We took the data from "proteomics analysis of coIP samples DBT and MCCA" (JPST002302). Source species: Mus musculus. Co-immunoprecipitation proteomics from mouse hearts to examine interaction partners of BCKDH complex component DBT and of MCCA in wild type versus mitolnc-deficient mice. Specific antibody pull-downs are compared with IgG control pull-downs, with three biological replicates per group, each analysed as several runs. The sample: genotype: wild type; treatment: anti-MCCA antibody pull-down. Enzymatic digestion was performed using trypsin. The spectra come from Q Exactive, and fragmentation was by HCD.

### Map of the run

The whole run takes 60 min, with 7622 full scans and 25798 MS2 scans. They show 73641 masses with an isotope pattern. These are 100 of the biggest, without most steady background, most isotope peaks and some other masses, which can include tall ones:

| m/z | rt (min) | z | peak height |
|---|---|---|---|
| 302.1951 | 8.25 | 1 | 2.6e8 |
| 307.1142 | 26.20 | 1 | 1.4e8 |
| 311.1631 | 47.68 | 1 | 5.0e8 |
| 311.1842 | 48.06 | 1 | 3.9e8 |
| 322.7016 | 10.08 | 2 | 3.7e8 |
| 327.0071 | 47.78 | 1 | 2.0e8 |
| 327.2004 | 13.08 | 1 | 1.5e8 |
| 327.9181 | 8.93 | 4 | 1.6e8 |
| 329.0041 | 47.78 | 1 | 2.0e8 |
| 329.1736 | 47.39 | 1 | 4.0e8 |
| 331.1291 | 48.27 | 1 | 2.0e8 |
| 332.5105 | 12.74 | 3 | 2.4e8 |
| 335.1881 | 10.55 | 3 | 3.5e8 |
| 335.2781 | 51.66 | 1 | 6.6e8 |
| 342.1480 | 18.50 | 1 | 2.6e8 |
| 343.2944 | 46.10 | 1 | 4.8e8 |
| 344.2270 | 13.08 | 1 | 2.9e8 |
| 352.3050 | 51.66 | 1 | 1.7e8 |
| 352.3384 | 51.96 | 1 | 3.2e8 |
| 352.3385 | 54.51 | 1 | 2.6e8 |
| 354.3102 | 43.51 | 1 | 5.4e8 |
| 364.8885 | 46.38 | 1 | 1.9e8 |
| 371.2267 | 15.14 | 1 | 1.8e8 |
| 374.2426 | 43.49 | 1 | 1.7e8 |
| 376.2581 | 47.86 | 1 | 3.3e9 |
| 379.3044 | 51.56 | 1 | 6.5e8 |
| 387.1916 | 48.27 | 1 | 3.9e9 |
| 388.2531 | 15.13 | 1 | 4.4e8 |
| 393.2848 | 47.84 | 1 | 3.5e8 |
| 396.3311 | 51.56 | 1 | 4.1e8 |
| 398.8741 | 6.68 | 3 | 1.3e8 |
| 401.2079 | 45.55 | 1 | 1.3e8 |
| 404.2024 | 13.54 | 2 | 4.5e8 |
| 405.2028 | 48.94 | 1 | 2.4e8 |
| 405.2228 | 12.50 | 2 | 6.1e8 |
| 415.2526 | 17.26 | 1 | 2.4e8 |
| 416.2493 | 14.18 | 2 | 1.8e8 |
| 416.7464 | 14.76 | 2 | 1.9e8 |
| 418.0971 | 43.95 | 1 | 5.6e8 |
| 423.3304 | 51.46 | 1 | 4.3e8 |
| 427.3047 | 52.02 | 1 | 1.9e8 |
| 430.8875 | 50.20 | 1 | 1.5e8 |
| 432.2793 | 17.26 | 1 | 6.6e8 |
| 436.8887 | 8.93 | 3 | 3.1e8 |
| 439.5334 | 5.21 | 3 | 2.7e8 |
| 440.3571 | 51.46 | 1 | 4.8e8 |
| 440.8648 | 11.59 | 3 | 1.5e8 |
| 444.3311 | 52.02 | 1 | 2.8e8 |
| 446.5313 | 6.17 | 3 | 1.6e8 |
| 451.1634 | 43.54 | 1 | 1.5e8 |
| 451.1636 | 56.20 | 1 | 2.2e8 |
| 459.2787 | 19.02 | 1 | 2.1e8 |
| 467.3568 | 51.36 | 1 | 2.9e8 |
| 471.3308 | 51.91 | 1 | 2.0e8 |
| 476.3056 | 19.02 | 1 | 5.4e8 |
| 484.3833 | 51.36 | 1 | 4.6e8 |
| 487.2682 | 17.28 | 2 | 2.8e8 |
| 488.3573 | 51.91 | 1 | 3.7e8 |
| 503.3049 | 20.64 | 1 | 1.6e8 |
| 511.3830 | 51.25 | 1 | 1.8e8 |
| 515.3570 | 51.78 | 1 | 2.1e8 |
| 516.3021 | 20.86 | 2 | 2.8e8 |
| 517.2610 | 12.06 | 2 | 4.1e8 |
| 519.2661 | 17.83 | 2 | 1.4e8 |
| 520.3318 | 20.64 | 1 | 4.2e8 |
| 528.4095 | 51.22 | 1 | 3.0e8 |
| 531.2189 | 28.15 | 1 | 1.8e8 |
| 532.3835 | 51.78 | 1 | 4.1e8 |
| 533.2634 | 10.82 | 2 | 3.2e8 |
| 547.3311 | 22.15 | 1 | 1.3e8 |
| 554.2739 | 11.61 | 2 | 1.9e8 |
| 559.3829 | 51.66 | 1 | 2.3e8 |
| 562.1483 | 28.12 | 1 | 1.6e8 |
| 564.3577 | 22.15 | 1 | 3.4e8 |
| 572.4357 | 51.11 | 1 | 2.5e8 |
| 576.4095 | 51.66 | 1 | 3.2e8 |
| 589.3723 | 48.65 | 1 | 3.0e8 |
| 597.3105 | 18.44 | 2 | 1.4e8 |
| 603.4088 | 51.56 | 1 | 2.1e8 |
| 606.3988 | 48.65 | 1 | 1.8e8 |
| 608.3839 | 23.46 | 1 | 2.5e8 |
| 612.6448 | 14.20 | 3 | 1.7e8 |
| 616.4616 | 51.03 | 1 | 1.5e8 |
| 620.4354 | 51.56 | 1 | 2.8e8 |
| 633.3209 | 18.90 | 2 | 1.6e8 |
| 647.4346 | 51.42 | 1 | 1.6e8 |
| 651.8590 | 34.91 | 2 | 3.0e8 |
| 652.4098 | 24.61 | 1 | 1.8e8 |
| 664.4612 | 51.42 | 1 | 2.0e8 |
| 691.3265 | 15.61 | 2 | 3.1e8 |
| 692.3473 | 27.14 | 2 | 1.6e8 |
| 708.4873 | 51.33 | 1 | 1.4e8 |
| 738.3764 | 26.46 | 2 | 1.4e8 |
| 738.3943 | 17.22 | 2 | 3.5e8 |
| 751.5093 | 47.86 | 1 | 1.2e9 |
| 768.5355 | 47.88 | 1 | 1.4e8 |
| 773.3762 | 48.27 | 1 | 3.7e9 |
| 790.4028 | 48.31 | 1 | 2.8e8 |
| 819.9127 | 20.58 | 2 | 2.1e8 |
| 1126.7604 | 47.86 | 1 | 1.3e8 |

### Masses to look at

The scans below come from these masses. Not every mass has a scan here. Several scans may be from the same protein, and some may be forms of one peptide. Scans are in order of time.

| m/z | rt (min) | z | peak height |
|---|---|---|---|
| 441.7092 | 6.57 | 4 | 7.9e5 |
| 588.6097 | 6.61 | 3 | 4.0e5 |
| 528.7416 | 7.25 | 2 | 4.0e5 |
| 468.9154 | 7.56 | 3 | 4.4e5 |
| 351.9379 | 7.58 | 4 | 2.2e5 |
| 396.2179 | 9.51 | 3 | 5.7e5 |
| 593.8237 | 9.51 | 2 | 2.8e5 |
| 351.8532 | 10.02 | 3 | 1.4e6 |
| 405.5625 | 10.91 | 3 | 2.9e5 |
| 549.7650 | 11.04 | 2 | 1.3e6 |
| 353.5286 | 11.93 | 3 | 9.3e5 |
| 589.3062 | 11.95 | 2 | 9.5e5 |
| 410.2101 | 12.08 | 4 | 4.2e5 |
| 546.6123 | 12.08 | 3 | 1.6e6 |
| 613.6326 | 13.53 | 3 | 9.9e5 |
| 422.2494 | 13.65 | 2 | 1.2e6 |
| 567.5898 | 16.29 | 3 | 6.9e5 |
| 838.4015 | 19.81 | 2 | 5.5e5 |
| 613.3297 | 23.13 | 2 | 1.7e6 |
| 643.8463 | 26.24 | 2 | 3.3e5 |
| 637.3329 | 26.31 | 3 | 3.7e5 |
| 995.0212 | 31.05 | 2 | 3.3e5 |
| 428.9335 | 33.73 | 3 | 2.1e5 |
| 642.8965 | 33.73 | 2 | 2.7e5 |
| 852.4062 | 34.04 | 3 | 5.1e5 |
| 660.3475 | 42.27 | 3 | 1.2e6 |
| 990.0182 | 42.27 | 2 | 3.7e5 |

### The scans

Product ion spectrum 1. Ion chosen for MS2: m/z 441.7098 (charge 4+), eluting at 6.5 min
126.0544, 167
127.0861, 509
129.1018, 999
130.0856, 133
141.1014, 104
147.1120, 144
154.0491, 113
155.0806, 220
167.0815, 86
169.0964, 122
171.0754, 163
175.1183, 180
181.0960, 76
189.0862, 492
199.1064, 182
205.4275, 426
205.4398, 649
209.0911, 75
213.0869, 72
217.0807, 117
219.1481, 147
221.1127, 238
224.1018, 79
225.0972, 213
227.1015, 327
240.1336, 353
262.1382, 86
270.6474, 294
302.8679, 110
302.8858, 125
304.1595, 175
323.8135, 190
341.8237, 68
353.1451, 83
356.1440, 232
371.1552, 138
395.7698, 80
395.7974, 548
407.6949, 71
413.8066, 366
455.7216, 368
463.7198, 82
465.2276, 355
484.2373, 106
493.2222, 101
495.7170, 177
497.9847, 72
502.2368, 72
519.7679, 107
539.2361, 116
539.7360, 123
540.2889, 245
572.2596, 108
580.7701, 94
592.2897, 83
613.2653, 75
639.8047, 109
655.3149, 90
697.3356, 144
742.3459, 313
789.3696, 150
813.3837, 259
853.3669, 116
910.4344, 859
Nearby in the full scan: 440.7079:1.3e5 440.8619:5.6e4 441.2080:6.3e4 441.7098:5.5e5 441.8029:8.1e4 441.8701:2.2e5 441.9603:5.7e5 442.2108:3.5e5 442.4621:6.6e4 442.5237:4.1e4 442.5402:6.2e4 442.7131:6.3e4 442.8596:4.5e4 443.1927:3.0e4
Top hit: GPSEPEEKPASDVHER (99%)
Source protein: Obscurin (Obscn, A2AAJ9)
Fragment matches:
- 175.12: y1
- 304.16: y2
- 221.11: y3++
- 540.29: y4
- 270.65: y4++
- 655.31: y5
- 742.35: y6
- 813.38: y7
- 910.43: y8
- 455.72: y8++
- 519.77: y9++
- 697.34: y12++
- 465.23: y12+++
- 155.08: b2
- 371.16: b4
- 639.80: y11-H2O++
- 224.10: b3-H2O
- 353.15: b4-H2O
- 127.09: a2
- 356.14: EPE internal
- 484.24: PEEK internal

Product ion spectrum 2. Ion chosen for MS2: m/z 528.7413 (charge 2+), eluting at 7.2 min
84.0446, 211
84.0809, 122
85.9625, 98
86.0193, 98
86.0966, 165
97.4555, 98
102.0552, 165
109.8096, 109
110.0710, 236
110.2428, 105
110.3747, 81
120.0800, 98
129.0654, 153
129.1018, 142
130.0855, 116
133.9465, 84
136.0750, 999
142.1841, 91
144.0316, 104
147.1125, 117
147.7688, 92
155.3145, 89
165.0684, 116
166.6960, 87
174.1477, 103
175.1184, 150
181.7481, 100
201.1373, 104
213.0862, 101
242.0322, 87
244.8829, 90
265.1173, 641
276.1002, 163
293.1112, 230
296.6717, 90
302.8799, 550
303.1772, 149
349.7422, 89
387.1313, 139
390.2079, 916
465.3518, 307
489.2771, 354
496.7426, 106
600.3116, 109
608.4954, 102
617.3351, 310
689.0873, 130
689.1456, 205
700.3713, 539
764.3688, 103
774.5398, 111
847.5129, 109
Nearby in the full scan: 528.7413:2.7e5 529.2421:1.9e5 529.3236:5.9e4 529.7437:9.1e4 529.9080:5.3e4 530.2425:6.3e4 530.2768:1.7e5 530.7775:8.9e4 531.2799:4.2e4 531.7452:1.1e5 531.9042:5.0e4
Top hit: YEM(ox)QVSAGR (99%)
Source protein: Obscurin (Obscn, A2AAJ9)
Fragment matches:
- 175.12: y1
- 303.18: y3
- 390.21: y4
- 489.28: y5
- 617.34: y6
- 764.37: y7
- 293.11: b2
- 600.31: y6-NH3
- 700.37: y7-CH4SO
- 265.12: a2
- 496.74: precursor-CH4SO++
- 84.04: imm E-H2O
- 102.06: imm E
- 136.08: imm Y

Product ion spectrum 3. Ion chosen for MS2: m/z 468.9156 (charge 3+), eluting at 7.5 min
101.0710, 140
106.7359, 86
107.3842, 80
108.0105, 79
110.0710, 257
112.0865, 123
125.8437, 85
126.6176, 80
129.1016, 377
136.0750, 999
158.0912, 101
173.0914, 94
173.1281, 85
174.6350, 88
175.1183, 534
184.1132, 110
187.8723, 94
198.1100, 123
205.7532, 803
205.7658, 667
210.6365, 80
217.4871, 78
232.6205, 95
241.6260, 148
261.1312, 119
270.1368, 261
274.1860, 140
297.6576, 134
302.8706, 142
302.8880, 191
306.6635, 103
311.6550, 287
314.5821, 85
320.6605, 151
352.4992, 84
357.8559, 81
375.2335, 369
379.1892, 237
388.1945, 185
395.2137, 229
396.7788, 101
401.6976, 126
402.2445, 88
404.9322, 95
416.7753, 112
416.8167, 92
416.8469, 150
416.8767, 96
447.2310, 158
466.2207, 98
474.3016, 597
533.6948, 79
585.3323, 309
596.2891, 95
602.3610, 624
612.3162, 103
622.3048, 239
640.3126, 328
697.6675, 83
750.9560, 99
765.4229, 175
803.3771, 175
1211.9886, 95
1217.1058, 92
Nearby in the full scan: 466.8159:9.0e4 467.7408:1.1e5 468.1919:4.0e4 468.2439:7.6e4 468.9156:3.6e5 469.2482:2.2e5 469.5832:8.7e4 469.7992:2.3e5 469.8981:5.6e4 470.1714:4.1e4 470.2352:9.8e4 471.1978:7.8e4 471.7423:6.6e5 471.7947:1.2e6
Top hit: RTHSGTYQVTVR (99%)
Source protein: Myosin-binding protein C, cardiac-type (Mybpc3, O70468)
Fragment matches:
- 175.12: y1
- 274.19: y2
- 375.23: y3
- 474.30: y4
- 602.36: y5
- 765.42: y6
- 395.21: b3
- 198.11: b3++
- 241.63: b4++
- 270.14: b5++
- 640.31: b6
- 320.66: b6++
- 803.38: b7
- 466.22: b8++
- 158.09: y1-NH3
- 585.33: y5-NH3
- 232.62: b4-H2O++
- 261.13: b5-H2O++
- 622.30: b6-H2O
- 311.66: b6-H2O++
- 612.32: a6
- 101.07: imm Q
- 110.07: imm H
- 112.09: imm R-NH3
- 136.08: imm Y

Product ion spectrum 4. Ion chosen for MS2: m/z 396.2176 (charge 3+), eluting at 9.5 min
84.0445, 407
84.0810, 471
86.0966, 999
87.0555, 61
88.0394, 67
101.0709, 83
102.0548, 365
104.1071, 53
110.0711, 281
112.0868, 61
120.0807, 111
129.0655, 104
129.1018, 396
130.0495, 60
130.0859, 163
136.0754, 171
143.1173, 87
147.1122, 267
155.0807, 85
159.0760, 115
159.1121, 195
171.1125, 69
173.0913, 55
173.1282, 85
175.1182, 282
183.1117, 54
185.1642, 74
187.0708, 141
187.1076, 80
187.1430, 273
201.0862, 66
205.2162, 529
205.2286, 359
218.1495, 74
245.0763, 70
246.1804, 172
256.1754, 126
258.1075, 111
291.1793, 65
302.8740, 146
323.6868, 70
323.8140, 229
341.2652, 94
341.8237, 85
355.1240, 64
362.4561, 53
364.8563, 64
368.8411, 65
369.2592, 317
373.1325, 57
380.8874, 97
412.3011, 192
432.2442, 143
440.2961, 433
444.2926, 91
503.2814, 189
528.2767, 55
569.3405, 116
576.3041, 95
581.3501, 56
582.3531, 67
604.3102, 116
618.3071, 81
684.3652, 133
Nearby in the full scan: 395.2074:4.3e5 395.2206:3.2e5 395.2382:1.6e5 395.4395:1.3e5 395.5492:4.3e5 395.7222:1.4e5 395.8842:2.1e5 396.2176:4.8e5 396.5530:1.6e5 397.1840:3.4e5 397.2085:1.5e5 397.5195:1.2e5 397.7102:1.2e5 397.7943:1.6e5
Top hit: RVLAEDAGEVK (99%)
Source protein: Obscurin (Obscn, A2AAJ9)
Fragment matches:
- 147.11: y1
- 246.18: y2
- 432.24: y4
- 503.28: y5
- 618.31: y6
- 256.18: b2
- 369.26: b3
- 440.30: b4
- 569.34: b5
- 684.37: b6
- 129.10: y1-H2O
- 130.09: y1-NH3
- 120.08: b2-NH3++
- 341.27: a3
- 412.30: a4
- 258.11: AGE internal
- 373.13: EDAG internal
- 84.04: imm E-H2O
- 84.08: imm K-NH3
- 86.10: imm L/I
- 88.04: imm D
- 102.05: imm E
- 112.09: imm R-NH3

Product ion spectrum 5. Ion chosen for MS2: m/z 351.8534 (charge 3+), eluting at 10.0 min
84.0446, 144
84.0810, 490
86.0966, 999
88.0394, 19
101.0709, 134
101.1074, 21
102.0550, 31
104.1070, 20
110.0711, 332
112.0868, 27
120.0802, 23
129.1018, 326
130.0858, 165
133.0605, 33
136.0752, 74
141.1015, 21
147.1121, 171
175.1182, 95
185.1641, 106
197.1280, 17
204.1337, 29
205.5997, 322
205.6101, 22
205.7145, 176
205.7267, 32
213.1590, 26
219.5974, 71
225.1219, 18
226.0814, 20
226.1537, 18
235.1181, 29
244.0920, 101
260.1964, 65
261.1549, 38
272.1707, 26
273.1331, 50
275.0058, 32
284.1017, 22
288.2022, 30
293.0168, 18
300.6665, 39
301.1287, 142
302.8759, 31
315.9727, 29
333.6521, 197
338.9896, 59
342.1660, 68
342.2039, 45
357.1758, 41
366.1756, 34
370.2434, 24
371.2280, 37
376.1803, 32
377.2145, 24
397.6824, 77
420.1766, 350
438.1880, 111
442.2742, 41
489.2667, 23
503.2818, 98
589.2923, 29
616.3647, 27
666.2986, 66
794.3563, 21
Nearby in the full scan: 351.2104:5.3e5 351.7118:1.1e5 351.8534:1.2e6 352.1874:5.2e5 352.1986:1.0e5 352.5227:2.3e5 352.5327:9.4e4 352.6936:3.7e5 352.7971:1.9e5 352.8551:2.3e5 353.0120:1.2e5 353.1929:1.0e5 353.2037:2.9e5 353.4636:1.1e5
Top hit: HYHIDQLK (99%)
Source protein: Obscurin (Obscn, A2AAJ9)
Fragment matches:
- 147.11: y1
- 260.20: y2
- 503.28: y4
- 616.36: y5
- 377.21: y6++
- 301.13: b2
- 438.19: b3
- 219.60: b3++
- 666.30: b5
- 333.65: b5++
- 794.36: b6
- 397.68: b6++
- 129.10: y1-H2O
- 130.09: y1-NH3
- 370.24: y3-H2O
- 371.23: y3-NH3
- 420.18: b3-H2O
- 273.13: a2
- 244.09: DQ internal
- 357.18: IDQ internal
- 366.18: HID internal
- 84.04: imm Q-NH3
- 84.08: imm K-NH3
- 86.10: imm L/I
- 88.04: imm D
- 101.07: imm Q
- 101.11: imm K
- 110.07: imm H
- 136.08: imm Y

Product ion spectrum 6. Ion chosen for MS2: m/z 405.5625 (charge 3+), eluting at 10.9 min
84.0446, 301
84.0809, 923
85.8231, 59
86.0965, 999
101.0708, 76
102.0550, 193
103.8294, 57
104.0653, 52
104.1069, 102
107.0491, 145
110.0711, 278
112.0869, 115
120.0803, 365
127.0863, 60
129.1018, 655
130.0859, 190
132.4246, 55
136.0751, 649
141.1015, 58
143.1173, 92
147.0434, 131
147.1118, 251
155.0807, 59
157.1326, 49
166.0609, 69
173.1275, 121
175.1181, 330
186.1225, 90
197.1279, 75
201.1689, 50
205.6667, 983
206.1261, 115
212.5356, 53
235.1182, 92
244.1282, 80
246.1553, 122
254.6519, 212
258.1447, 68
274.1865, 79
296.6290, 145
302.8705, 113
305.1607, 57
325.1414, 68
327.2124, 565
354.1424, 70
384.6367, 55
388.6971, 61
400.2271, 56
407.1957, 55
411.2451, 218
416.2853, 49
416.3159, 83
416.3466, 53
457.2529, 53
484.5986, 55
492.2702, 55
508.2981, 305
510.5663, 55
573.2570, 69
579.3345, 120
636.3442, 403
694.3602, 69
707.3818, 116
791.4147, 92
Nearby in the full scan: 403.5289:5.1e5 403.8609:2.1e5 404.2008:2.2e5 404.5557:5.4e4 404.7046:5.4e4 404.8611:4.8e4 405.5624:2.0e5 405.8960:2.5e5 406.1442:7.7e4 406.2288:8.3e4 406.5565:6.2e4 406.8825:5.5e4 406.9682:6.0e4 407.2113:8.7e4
Top hit: RLGPPDAPHVR (99%)
Source protein: Obscurin (Obscn, A2AAJ9)
Fragment matches:
- 175.12: y1
- 274.19: y2
- 411.25: y3
- 206.13: y3++
- 508.30: y4
- 254.65: y4++
- 579.33: y5
- 694.36: y6
- 791.41: y7
- 327.21: b3
- 636.34: b6
- 707.38: b7
- 127.09: b2-NH3++
- 86.10: imm L/I
- 110.07: imm H
- 112.09: imm R-NH3

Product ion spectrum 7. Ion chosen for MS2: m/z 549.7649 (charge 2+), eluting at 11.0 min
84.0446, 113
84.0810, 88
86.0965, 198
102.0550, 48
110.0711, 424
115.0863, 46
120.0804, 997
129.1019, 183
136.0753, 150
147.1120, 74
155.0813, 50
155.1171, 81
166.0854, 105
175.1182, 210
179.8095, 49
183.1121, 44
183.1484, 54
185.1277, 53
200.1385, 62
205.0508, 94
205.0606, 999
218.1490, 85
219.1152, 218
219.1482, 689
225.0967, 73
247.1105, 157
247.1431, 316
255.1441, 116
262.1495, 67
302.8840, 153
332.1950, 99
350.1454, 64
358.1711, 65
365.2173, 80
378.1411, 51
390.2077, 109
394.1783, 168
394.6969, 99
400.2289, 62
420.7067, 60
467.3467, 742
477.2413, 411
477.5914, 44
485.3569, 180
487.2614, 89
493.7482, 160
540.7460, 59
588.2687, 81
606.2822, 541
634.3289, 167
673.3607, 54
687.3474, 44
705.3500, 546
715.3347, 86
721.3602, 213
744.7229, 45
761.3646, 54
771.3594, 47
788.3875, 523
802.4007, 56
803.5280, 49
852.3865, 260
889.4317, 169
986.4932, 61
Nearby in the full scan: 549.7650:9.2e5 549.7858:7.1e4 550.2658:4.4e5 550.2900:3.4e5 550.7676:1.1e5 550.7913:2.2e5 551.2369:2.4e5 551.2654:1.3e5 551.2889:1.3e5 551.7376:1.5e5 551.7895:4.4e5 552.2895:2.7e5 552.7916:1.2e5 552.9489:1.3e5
Top hit: FVM(ox)VESGASR (99%)
Source protein: Obscurin (Obscn, A2AAJ9)
Fragment matches:
- 175.12: y1
- 262.15: y2
- 390.21: y4
- 477.24: y5
- 606.28: y6
- 705.35: y7
- 852.39: y8
- 247.14: b2
- 394.18: b3
- 588.27: y6-H2O
- 788.39: y8-CH4SO
- 219.15: a2
- 84.04: imm E-H2O
- 102.06: imm E
- 120.08: imm F

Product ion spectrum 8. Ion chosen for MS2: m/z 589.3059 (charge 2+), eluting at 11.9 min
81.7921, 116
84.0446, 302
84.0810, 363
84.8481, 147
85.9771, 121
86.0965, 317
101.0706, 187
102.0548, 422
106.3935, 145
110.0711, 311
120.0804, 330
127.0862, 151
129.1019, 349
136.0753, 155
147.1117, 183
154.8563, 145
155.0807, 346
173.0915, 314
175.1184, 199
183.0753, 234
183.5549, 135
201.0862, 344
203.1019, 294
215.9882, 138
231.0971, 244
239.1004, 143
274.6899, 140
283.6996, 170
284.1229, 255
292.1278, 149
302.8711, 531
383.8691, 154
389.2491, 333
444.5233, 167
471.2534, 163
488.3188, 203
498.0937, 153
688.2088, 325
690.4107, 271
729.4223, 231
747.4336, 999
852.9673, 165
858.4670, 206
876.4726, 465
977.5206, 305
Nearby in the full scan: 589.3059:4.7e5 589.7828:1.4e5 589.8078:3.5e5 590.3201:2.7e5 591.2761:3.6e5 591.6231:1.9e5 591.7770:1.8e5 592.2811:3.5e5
Top hit: EATEGTTVTLR (99%)
Source protein: Obscurin (Obscn, A2AAJ9)
Fragment matches:
- 175.12: y1
- 389.25: y3
- 488.32: y4
- 690.41: y6
- 747.43: y7
- 876.47: y8
- 977.52: y9
- 201.09: b2
- 729.42: y7-H2O
- 858.47: y8-H2O
- 183.08: b2-H2O
- 284.12: b3-H2O
- 102.05: a1
- 173.09: a2
- 203.10: TT internal
- 231.10: TE internal
- 84.04: imm E-H2O
- 86.10: imm L/I

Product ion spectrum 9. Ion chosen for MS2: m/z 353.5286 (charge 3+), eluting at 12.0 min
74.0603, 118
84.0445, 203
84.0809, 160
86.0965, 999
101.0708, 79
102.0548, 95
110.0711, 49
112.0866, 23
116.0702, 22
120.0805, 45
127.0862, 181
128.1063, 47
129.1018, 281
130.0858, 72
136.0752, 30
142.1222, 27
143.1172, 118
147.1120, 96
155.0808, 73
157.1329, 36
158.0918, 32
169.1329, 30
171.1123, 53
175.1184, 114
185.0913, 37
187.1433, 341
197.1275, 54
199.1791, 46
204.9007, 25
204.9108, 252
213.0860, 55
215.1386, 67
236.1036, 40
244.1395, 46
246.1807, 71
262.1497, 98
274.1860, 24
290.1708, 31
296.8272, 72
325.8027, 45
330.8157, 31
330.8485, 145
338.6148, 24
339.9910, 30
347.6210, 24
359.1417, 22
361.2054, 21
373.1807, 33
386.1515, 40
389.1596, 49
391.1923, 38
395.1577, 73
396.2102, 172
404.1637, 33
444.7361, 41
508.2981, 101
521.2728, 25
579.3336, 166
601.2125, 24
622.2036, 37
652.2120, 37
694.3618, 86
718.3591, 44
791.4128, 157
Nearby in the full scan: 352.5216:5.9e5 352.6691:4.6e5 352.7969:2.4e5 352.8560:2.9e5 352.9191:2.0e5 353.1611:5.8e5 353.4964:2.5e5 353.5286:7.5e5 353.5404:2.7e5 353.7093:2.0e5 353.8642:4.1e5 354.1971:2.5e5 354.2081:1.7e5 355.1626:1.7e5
Relative to scan 6, the neutral mass is about 156.10 Da lighter. Shared peaks include scan 6's y1, y2, y4, y5, y6 and y7. Moved by the same mass: that scan's b3 to 171.11 (b2 here).
Top hit: LGPPDAPHVR (99%)
Source protein: Obscurin (Obscn, A2AAJ9)
Fragment matches:
- 175.12: y1
- 274.19: y2
- 508.30: y4
- 579.33: y5
- 290.17: y5++
- 694.36: y6
- 791.41: y7
- 396.21: y7++
- 444.74: y8++
- 296.83: y8+++
- 171.11: b2
- 158.09: y1-NH3
- 143.12: a2
- 86.10: imm L/I
- 110.07: imm H
- 112.09: imm R-NH3

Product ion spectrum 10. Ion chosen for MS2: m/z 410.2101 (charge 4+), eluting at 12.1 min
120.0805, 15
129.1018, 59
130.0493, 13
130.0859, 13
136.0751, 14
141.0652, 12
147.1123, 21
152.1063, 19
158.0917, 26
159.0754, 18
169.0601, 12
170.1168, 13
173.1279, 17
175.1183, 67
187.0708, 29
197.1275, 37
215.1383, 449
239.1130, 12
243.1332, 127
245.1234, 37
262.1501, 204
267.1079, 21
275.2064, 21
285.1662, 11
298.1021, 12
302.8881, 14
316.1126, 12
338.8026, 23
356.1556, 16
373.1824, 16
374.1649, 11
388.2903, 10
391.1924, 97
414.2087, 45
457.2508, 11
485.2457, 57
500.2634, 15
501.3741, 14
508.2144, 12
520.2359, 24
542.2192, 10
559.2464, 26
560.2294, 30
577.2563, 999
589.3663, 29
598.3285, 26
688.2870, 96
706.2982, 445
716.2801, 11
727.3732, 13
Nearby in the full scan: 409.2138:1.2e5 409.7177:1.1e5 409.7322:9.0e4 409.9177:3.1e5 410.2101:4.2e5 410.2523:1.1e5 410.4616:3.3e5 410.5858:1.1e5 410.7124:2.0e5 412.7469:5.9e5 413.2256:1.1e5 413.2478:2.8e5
Top hit: HEATSLGDTHTLTVR (90%)
Source protein: Obscurin (Obscn, A2AAJ9)
Fragment matches:
- 175.12: y1
- 589.37: y5
- 500.26: y9++
- 267.11: b2
- 158.09: y1-NH3
- 508.21: b5-H2O
- 239.11: a2
Probable co-eluting peptide: RQEALELIKK, 3+, precursor 409.92. Ions: y1 147.11, y2 275.21, b2 285.17, y3 388.29, b3 414.21, b4 485.25, y4 501.37, b5 598.33, b6 727.37

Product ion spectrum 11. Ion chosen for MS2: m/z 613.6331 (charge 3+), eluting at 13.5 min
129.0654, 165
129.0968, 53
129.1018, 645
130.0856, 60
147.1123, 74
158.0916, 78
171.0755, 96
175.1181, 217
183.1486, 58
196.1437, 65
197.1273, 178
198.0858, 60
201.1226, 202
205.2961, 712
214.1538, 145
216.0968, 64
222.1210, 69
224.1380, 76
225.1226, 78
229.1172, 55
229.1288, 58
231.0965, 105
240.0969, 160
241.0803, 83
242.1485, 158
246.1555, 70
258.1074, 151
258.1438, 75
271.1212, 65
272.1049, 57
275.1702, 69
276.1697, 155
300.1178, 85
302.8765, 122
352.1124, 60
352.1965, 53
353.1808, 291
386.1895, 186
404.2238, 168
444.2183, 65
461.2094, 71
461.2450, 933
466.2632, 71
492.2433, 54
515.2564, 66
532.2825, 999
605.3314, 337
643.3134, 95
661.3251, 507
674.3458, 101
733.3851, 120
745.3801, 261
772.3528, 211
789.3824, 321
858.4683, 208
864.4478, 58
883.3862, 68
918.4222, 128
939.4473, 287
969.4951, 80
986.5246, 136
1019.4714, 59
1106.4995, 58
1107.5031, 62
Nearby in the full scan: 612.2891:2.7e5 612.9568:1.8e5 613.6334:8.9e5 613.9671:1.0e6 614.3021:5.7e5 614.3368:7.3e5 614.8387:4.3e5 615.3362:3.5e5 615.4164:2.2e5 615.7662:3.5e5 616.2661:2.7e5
Top hit: FKTDLQSTEQEAGGTAR (99%)
Source protein: Obscurin (Obscn, A2AAJ9)
Fragment matches:
- 175.12: y1
- 246.16: y2
- 404.22: y4
- 461.25: y5
- 532.28: y6
- 661.33: y7
- 789.38: y8
- 918.42: y9
- 1019.47: y10
- 1106.50: y11
- 276.17: b2
- 492.24: b4
- 605.33: b5
- 733.39: b6
- 158.09: y1-NH3
- 229.13: y2-NH3
- 444.22: y5-NH3
- 222.12: y5-H2O++
- 515.26: y6-NH3
- 643.31: y7-H2O
- 772.35: y8-NH3
- 386.19: y8-H2O++
- 129.07: AG internal
- 198.09: QS-H2O internal
- 201.12: DL-CO internal
- 216.10: QS internal
- 229.12: DL internal
- 231.10: TE internal
- 240.10: EQ-H2O internal
- 258.11: EQ internal
- 1107.50: y11 M+1
Probable co-eluting peptide: QLQLAQEAAQK, 2+, precursor 614.34. Ions: y1 147.11, b2 242.15, y2 275.17, y6 674.35, y7 745.38, y8 858.47, y9 986.52

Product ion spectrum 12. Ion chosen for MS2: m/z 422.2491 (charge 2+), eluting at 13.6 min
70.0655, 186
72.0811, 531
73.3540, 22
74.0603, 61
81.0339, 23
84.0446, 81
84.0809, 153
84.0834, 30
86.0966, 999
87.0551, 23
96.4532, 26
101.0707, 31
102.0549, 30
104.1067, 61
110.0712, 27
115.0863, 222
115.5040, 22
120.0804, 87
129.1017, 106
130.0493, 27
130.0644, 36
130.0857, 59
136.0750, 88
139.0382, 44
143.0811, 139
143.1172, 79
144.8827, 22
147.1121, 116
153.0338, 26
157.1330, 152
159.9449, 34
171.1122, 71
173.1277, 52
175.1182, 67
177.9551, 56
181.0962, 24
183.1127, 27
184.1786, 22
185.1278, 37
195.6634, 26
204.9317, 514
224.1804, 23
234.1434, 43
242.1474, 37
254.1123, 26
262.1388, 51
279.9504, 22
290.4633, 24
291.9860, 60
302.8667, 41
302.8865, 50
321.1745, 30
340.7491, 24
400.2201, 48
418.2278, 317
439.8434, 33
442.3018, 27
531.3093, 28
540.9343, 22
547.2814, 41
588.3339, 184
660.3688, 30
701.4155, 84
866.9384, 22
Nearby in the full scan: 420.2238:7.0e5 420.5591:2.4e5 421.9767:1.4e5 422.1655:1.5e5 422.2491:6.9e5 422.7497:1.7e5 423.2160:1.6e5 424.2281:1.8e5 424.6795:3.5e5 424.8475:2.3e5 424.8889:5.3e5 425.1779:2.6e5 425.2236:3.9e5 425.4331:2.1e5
Top hit: AALGLPSSK (99%)
Source protein: Obscurin (Obscn, A2AAJ9)
Fragment matches:
- 147.11: y1
- 234.14: y2
- 321.17: y3
- 418.23: y4
- 531.31: y5
- 588.33: y6
- 701.42: y7
- 143.08: b2
- 129.10: y1-H2O
- 130.09: y1-NH3
- 400.22: y4-H2O
- 115.09: a2
- 143.12: LG-CO internal
- 157.13: AL-CO internal
- 171.11: LG internal
- 185.13: AL internal
- 242.15: ALG internal
- 70.07: imm P
- 84.08: imm K-NH3
- 86.10: imm L/I

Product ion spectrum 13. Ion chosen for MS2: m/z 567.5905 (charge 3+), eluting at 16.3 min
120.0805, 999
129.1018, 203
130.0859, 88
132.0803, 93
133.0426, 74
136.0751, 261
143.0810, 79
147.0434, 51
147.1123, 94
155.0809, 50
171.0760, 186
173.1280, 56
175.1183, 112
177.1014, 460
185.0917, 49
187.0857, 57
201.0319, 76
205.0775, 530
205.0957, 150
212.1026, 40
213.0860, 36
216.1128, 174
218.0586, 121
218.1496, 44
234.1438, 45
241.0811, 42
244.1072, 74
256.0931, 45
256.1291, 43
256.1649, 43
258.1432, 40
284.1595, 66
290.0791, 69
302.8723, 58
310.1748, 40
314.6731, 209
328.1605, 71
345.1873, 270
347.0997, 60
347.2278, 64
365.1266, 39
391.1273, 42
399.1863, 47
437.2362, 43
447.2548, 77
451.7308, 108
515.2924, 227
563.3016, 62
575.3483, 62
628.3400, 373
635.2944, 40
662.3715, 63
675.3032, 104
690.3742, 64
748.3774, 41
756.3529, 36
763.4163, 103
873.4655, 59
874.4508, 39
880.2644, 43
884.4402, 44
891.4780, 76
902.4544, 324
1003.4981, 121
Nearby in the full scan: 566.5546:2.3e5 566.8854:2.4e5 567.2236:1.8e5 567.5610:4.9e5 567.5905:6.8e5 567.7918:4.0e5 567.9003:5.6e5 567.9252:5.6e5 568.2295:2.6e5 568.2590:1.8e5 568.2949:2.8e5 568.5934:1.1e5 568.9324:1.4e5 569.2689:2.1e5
Top hit: GFFGC(cam)ETPDDKTQAK (99%)
Source protein: Obscurin (Obscn, A2AAJ9)
Fragment matches:
- 147.11: y1
- 218.15: y2
- 447.25: y4
- 575.35: y5
- 690.37: y6
- 902.45: y8
- 451.73: y8++
- 1003.50: y9
- 675.30: y12++
- 205.10: b2
- 129.10: y1-H2O
- 130.09: y1-NH3
- 884.44: y8-H2O
- 187.09: b2-H2O
- 177.10: a2
- 347.10: GC(cam)E internal
- 365.13: FGC(cam) internal
- 391.13: C(cam)ET internal
- 120.08: imm F
- 133.04: imm C(cam)

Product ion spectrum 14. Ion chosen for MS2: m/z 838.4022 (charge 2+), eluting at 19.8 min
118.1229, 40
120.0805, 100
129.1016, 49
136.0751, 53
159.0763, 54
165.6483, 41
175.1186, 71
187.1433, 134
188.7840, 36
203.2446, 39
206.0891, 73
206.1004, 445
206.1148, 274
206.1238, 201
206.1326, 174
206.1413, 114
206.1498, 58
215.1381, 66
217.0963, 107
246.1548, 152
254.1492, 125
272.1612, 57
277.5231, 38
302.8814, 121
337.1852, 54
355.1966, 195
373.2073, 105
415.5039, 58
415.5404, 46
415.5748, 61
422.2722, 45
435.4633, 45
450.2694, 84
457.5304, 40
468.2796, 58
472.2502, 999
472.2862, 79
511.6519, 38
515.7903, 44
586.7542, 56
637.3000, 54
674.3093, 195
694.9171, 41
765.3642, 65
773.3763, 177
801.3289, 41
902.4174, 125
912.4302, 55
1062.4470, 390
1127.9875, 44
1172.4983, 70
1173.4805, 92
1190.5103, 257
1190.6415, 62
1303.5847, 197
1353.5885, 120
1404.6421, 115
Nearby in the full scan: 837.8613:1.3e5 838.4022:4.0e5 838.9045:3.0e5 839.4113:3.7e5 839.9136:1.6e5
Top hit: GTLTLQC(cam)EVSDPEAR (99%)
Source protein: Obscurin (Obscn, A2AAJ9)
Fragment matches:
- 175.12: y1
- 246.15: y2
- 472.25: y4
- 674.31: y6
- 773.38: y7
- 902.42: y8
- 1062.45: y9
- 1190.51: y10
- 1303.58: y11
- 1404.64: y12
- 159.08: b2
- 272.16: b3
- 373.21: b4
- 1172.50: y10-H2O
- 1173.48: y10-NH3
- 586.75: y10-H2O++
- 254.15: b3-H2O
- 355.20: b4-H2O
- 468.28: b5-H2O
- 187.14: TL-CO internal
- 215.14: TL internal

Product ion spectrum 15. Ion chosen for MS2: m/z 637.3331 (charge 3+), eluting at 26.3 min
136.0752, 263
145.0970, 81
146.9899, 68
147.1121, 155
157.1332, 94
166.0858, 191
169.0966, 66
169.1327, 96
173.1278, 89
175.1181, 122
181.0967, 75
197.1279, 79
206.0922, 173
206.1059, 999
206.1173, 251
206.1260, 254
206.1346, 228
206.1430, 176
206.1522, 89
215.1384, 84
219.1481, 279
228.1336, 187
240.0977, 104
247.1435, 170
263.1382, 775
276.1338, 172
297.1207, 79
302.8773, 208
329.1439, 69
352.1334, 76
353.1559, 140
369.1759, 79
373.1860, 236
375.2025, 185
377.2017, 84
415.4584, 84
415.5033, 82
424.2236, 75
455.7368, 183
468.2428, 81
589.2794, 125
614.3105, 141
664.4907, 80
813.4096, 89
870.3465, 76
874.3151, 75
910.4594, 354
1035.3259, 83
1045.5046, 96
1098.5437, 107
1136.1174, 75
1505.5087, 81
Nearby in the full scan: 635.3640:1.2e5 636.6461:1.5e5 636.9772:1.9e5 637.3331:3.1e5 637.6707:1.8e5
Top hit: VQAESVVVSTPVQEFYK (90%)
Source protein: Obscurin (Obscn, A2AAJ9)
Fragment matches:
- 147.11: y1
- 813.41: y6
- 910.46: y7
- 455.74: y7++
- 1098.54: y9
- 228.13: b2
- 614.31: b6
- 136.08: imm Y

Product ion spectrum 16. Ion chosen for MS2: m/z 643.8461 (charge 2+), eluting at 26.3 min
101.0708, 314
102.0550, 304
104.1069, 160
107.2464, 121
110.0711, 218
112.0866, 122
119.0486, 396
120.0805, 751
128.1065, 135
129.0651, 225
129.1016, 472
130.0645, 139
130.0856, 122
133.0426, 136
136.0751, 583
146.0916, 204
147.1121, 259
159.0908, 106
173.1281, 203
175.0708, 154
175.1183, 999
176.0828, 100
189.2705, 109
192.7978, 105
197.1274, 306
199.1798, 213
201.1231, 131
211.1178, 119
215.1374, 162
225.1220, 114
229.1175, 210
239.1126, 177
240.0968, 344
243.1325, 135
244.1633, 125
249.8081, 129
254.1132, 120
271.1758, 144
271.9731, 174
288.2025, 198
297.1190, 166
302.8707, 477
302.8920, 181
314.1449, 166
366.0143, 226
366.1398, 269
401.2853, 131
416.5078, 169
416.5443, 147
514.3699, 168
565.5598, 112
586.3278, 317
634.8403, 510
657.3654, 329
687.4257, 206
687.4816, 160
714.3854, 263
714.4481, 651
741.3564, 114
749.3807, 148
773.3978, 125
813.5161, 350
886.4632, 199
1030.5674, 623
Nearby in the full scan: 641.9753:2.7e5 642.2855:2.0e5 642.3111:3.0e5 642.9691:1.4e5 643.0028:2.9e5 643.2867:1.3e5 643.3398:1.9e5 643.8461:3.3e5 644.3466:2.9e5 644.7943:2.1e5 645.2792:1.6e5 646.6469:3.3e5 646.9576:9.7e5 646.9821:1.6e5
Top hit: QQGC(cam)VAELLLR (99%)
Source protein: Obscurin (Obscn, A2AAJ9)
Fragment matches:
- 175.12: y1
- 288.20: y2
- 401.29: y3
- 514.37: y4
- 714.45: y6
- 813.52: y7
- 1030.57: y9
- 314.14: b3
- 271.18: y2-NH3
- 239.11: b2-H2O
- 240.10: b2-NH3
- 297.12: b3-NH3
- 101.07: a1
- 634.84: precursor-H2O++
- 102.06: imm E
- 112.09: imm R-NH3
- 133.04: imm C(cam)

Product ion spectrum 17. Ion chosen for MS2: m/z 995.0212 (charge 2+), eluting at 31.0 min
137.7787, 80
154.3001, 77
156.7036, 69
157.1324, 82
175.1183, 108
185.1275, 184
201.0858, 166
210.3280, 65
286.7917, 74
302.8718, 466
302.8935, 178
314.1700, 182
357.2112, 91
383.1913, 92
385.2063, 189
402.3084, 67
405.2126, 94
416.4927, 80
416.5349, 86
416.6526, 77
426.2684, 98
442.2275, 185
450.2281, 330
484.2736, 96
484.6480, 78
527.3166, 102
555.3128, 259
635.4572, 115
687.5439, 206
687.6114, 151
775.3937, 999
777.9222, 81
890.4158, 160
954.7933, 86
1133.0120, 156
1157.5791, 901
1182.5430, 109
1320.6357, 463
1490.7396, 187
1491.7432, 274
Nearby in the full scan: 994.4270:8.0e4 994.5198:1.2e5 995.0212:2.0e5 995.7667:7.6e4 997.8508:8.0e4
Top hit: no reliable match

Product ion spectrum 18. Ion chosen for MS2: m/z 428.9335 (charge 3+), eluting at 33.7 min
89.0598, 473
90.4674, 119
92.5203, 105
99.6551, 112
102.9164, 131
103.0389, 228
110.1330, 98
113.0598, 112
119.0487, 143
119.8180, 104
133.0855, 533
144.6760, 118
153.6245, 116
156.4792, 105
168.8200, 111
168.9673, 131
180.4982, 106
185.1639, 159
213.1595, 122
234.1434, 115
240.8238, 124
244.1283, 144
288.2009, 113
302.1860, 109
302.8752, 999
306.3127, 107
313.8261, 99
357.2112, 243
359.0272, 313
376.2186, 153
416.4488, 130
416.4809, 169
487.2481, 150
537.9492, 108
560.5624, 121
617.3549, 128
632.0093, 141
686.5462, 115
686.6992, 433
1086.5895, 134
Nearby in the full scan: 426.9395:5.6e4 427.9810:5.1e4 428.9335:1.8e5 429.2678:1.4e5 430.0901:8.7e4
Top hit: SGVLVLVIQAASK (90%)
Source protein: Obscurin (Obscn, A2AAJ9)
Fragment matches:
- 234.14: y2
- 376.22: y4
- 617.35: y6
- 244.13: b3
- 357.21: b4
- 487.25: y5-NH3

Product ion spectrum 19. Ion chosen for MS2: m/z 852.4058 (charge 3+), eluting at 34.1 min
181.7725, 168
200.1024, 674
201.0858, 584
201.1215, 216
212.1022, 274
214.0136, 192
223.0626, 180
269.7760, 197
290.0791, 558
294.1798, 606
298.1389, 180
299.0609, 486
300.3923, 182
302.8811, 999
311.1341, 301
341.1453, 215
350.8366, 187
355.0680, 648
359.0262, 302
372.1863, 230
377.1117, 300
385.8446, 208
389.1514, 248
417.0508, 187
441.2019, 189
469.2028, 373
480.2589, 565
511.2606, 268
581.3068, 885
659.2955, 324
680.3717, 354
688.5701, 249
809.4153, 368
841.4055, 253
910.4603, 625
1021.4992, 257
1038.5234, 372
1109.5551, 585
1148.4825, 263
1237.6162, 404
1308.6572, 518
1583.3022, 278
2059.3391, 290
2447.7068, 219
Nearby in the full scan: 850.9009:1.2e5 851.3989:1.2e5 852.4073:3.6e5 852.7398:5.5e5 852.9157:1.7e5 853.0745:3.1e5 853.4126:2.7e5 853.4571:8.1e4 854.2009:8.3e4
Top hit: AEAGASATLSC(cam)EVAQAQTEVTWFK (99%)
Source protein: Obscurin (Obscn, A2AAJ9)
Fragment matches:
- 294.18: y2
- 480.26: y3
- 581.31: y4
- 680.37: y5
- 809.42: y6
- 910.46: y7
- 1038.52: y8
- 1109.56: y9
- 1237.62: y10
- 1308.66: y11
- 201.09: b2
- 659.30: b8
- 1148.48: b12
- 1021.50: y8-NH3
- 311.13: b4-H2O
- 469.20: b6-H2O
- 841.41: b10-H2O
- 200.10: AQ internal
- 201.12: LS internal
- 290.08: C(cam)E internal
- 377.11: SC(cam)E internal

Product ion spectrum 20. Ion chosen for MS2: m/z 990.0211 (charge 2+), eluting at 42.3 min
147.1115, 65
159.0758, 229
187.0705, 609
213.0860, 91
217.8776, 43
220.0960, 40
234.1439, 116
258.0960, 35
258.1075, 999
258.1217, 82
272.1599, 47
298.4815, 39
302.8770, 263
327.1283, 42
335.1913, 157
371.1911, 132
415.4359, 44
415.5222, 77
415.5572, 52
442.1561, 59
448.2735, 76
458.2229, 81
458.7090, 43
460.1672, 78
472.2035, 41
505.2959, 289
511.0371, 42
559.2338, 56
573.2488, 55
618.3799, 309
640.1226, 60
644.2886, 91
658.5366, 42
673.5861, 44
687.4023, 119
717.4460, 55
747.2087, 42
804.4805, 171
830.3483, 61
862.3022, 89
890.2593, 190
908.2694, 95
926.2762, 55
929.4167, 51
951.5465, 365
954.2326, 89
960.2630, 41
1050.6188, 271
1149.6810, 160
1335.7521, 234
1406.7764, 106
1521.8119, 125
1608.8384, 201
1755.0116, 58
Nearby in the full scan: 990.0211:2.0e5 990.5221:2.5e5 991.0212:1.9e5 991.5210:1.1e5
Top hit: DAALSDAGEVVFSVLGLTSK (99%)
Source protein: Obscurin (Obscn, A2AAJ9)
Fragment matches:
- 147.11: y1
- 234.14: y2
- 335.19: y3
- 448.27: y4
- 505.30: y5
- 618.38: y6
- 717.45: y7
- 804.48: y8
- 951.55: y9
- 1050.62: y10
- 1149.68: y11
- 1335.75: y13
- 1406.78: y14
- 1521.81: y15
- 1608.84: y16
- 187.07: b2
- 258.11: b3
- 371.19: b4
- 458.22: b5
- 573.25: b6
- 644.29: b7
- 830.35: b9
- 929.42: b10
- 159.08: a2
- 272.16: ALS internal

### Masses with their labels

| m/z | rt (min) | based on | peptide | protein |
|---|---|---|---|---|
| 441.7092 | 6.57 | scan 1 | GPSEPEEKPASDVHER | Obscn |
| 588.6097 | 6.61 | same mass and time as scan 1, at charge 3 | GPSEPEEKPASDVHER | Obscn |
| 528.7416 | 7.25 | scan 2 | YEM(ox)QVSAGR | Obscn |
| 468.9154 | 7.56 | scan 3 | RTHSGTYQVTVR | Mybpc3 |
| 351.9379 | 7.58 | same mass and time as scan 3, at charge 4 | RTHSGTYQVTVR | Mybpc3 |
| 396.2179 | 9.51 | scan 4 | RVLAEDAGEVK | Obscn |
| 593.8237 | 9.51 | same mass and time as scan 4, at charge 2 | RVLAEDAGEVK | Obscn |
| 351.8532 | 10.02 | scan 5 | HYHIDQLK | Obscn |
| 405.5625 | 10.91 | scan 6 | RLGPPDAPHVR | Obscn |
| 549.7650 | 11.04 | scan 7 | FVM(ox)VESGASR | Obscn |
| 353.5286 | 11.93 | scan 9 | LGPPDAPHVR | Obscn |
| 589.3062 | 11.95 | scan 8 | EATEGTTVTLR | Obscn |
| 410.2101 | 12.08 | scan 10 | HEATSLGDTHTLTVR | Obscn |
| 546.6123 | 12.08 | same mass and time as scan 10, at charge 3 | HEATSLGDTHTLTVR | Obscn |
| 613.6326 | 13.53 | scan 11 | FKTDLQSTEQEAGGTAR | Obscn |
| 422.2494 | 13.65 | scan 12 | AALGLPSSK | Obscn |
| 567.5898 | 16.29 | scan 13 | GFFGC(cam)ETPDDKTQAK | Obscn |
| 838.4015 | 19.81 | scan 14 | GTLTLQC(cam)EVSDPEAR | Obscn |
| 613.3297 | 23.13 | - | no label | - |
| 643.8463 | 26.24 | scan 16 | QQGC(cam)VAELLLR | Obscn |
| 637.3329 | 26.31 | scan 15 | VQAESVVVSTPVQEFYK | Obscn |
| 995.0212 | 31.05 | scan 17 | no label | - |
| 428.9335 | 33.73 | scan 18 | SGVLVLVIQAASK | Obscn |
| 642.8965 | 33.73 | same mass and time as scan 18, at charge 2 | SGVLVLVIQAASK | Obscn |
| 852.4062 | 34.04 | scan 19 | AEAGASATLSC(cam)EVAQAQTEVTWFK | Obscn |
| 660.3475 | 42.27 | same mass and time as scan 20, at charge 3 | DAALSDAGEVVFSVLGLTSK | Obscn |
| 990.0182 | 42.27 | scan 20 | DAALSDAGEVVFSVLGLTSK | Obscn |

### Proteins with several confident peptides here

- Scans 1, 2, 4, 5, 6, 7, 8, 9, 10, 11, 12, 13, 14, 15, 16, 18, 19 and 20: 18 peptides of Obscurin (Obscn, A2AAJ9). These scans cover residues 148-158, 697-705, 750-758, 967-990, 2198-2212, 2377-2386, 2488-2502, 2693-2703, 3094-3108, 3230-3249, 3716-3726, 4884-4894, 5015-5031, 5892-5899, 6301-6316, 6738-6754 and 7111-7123 of its 8886 residues.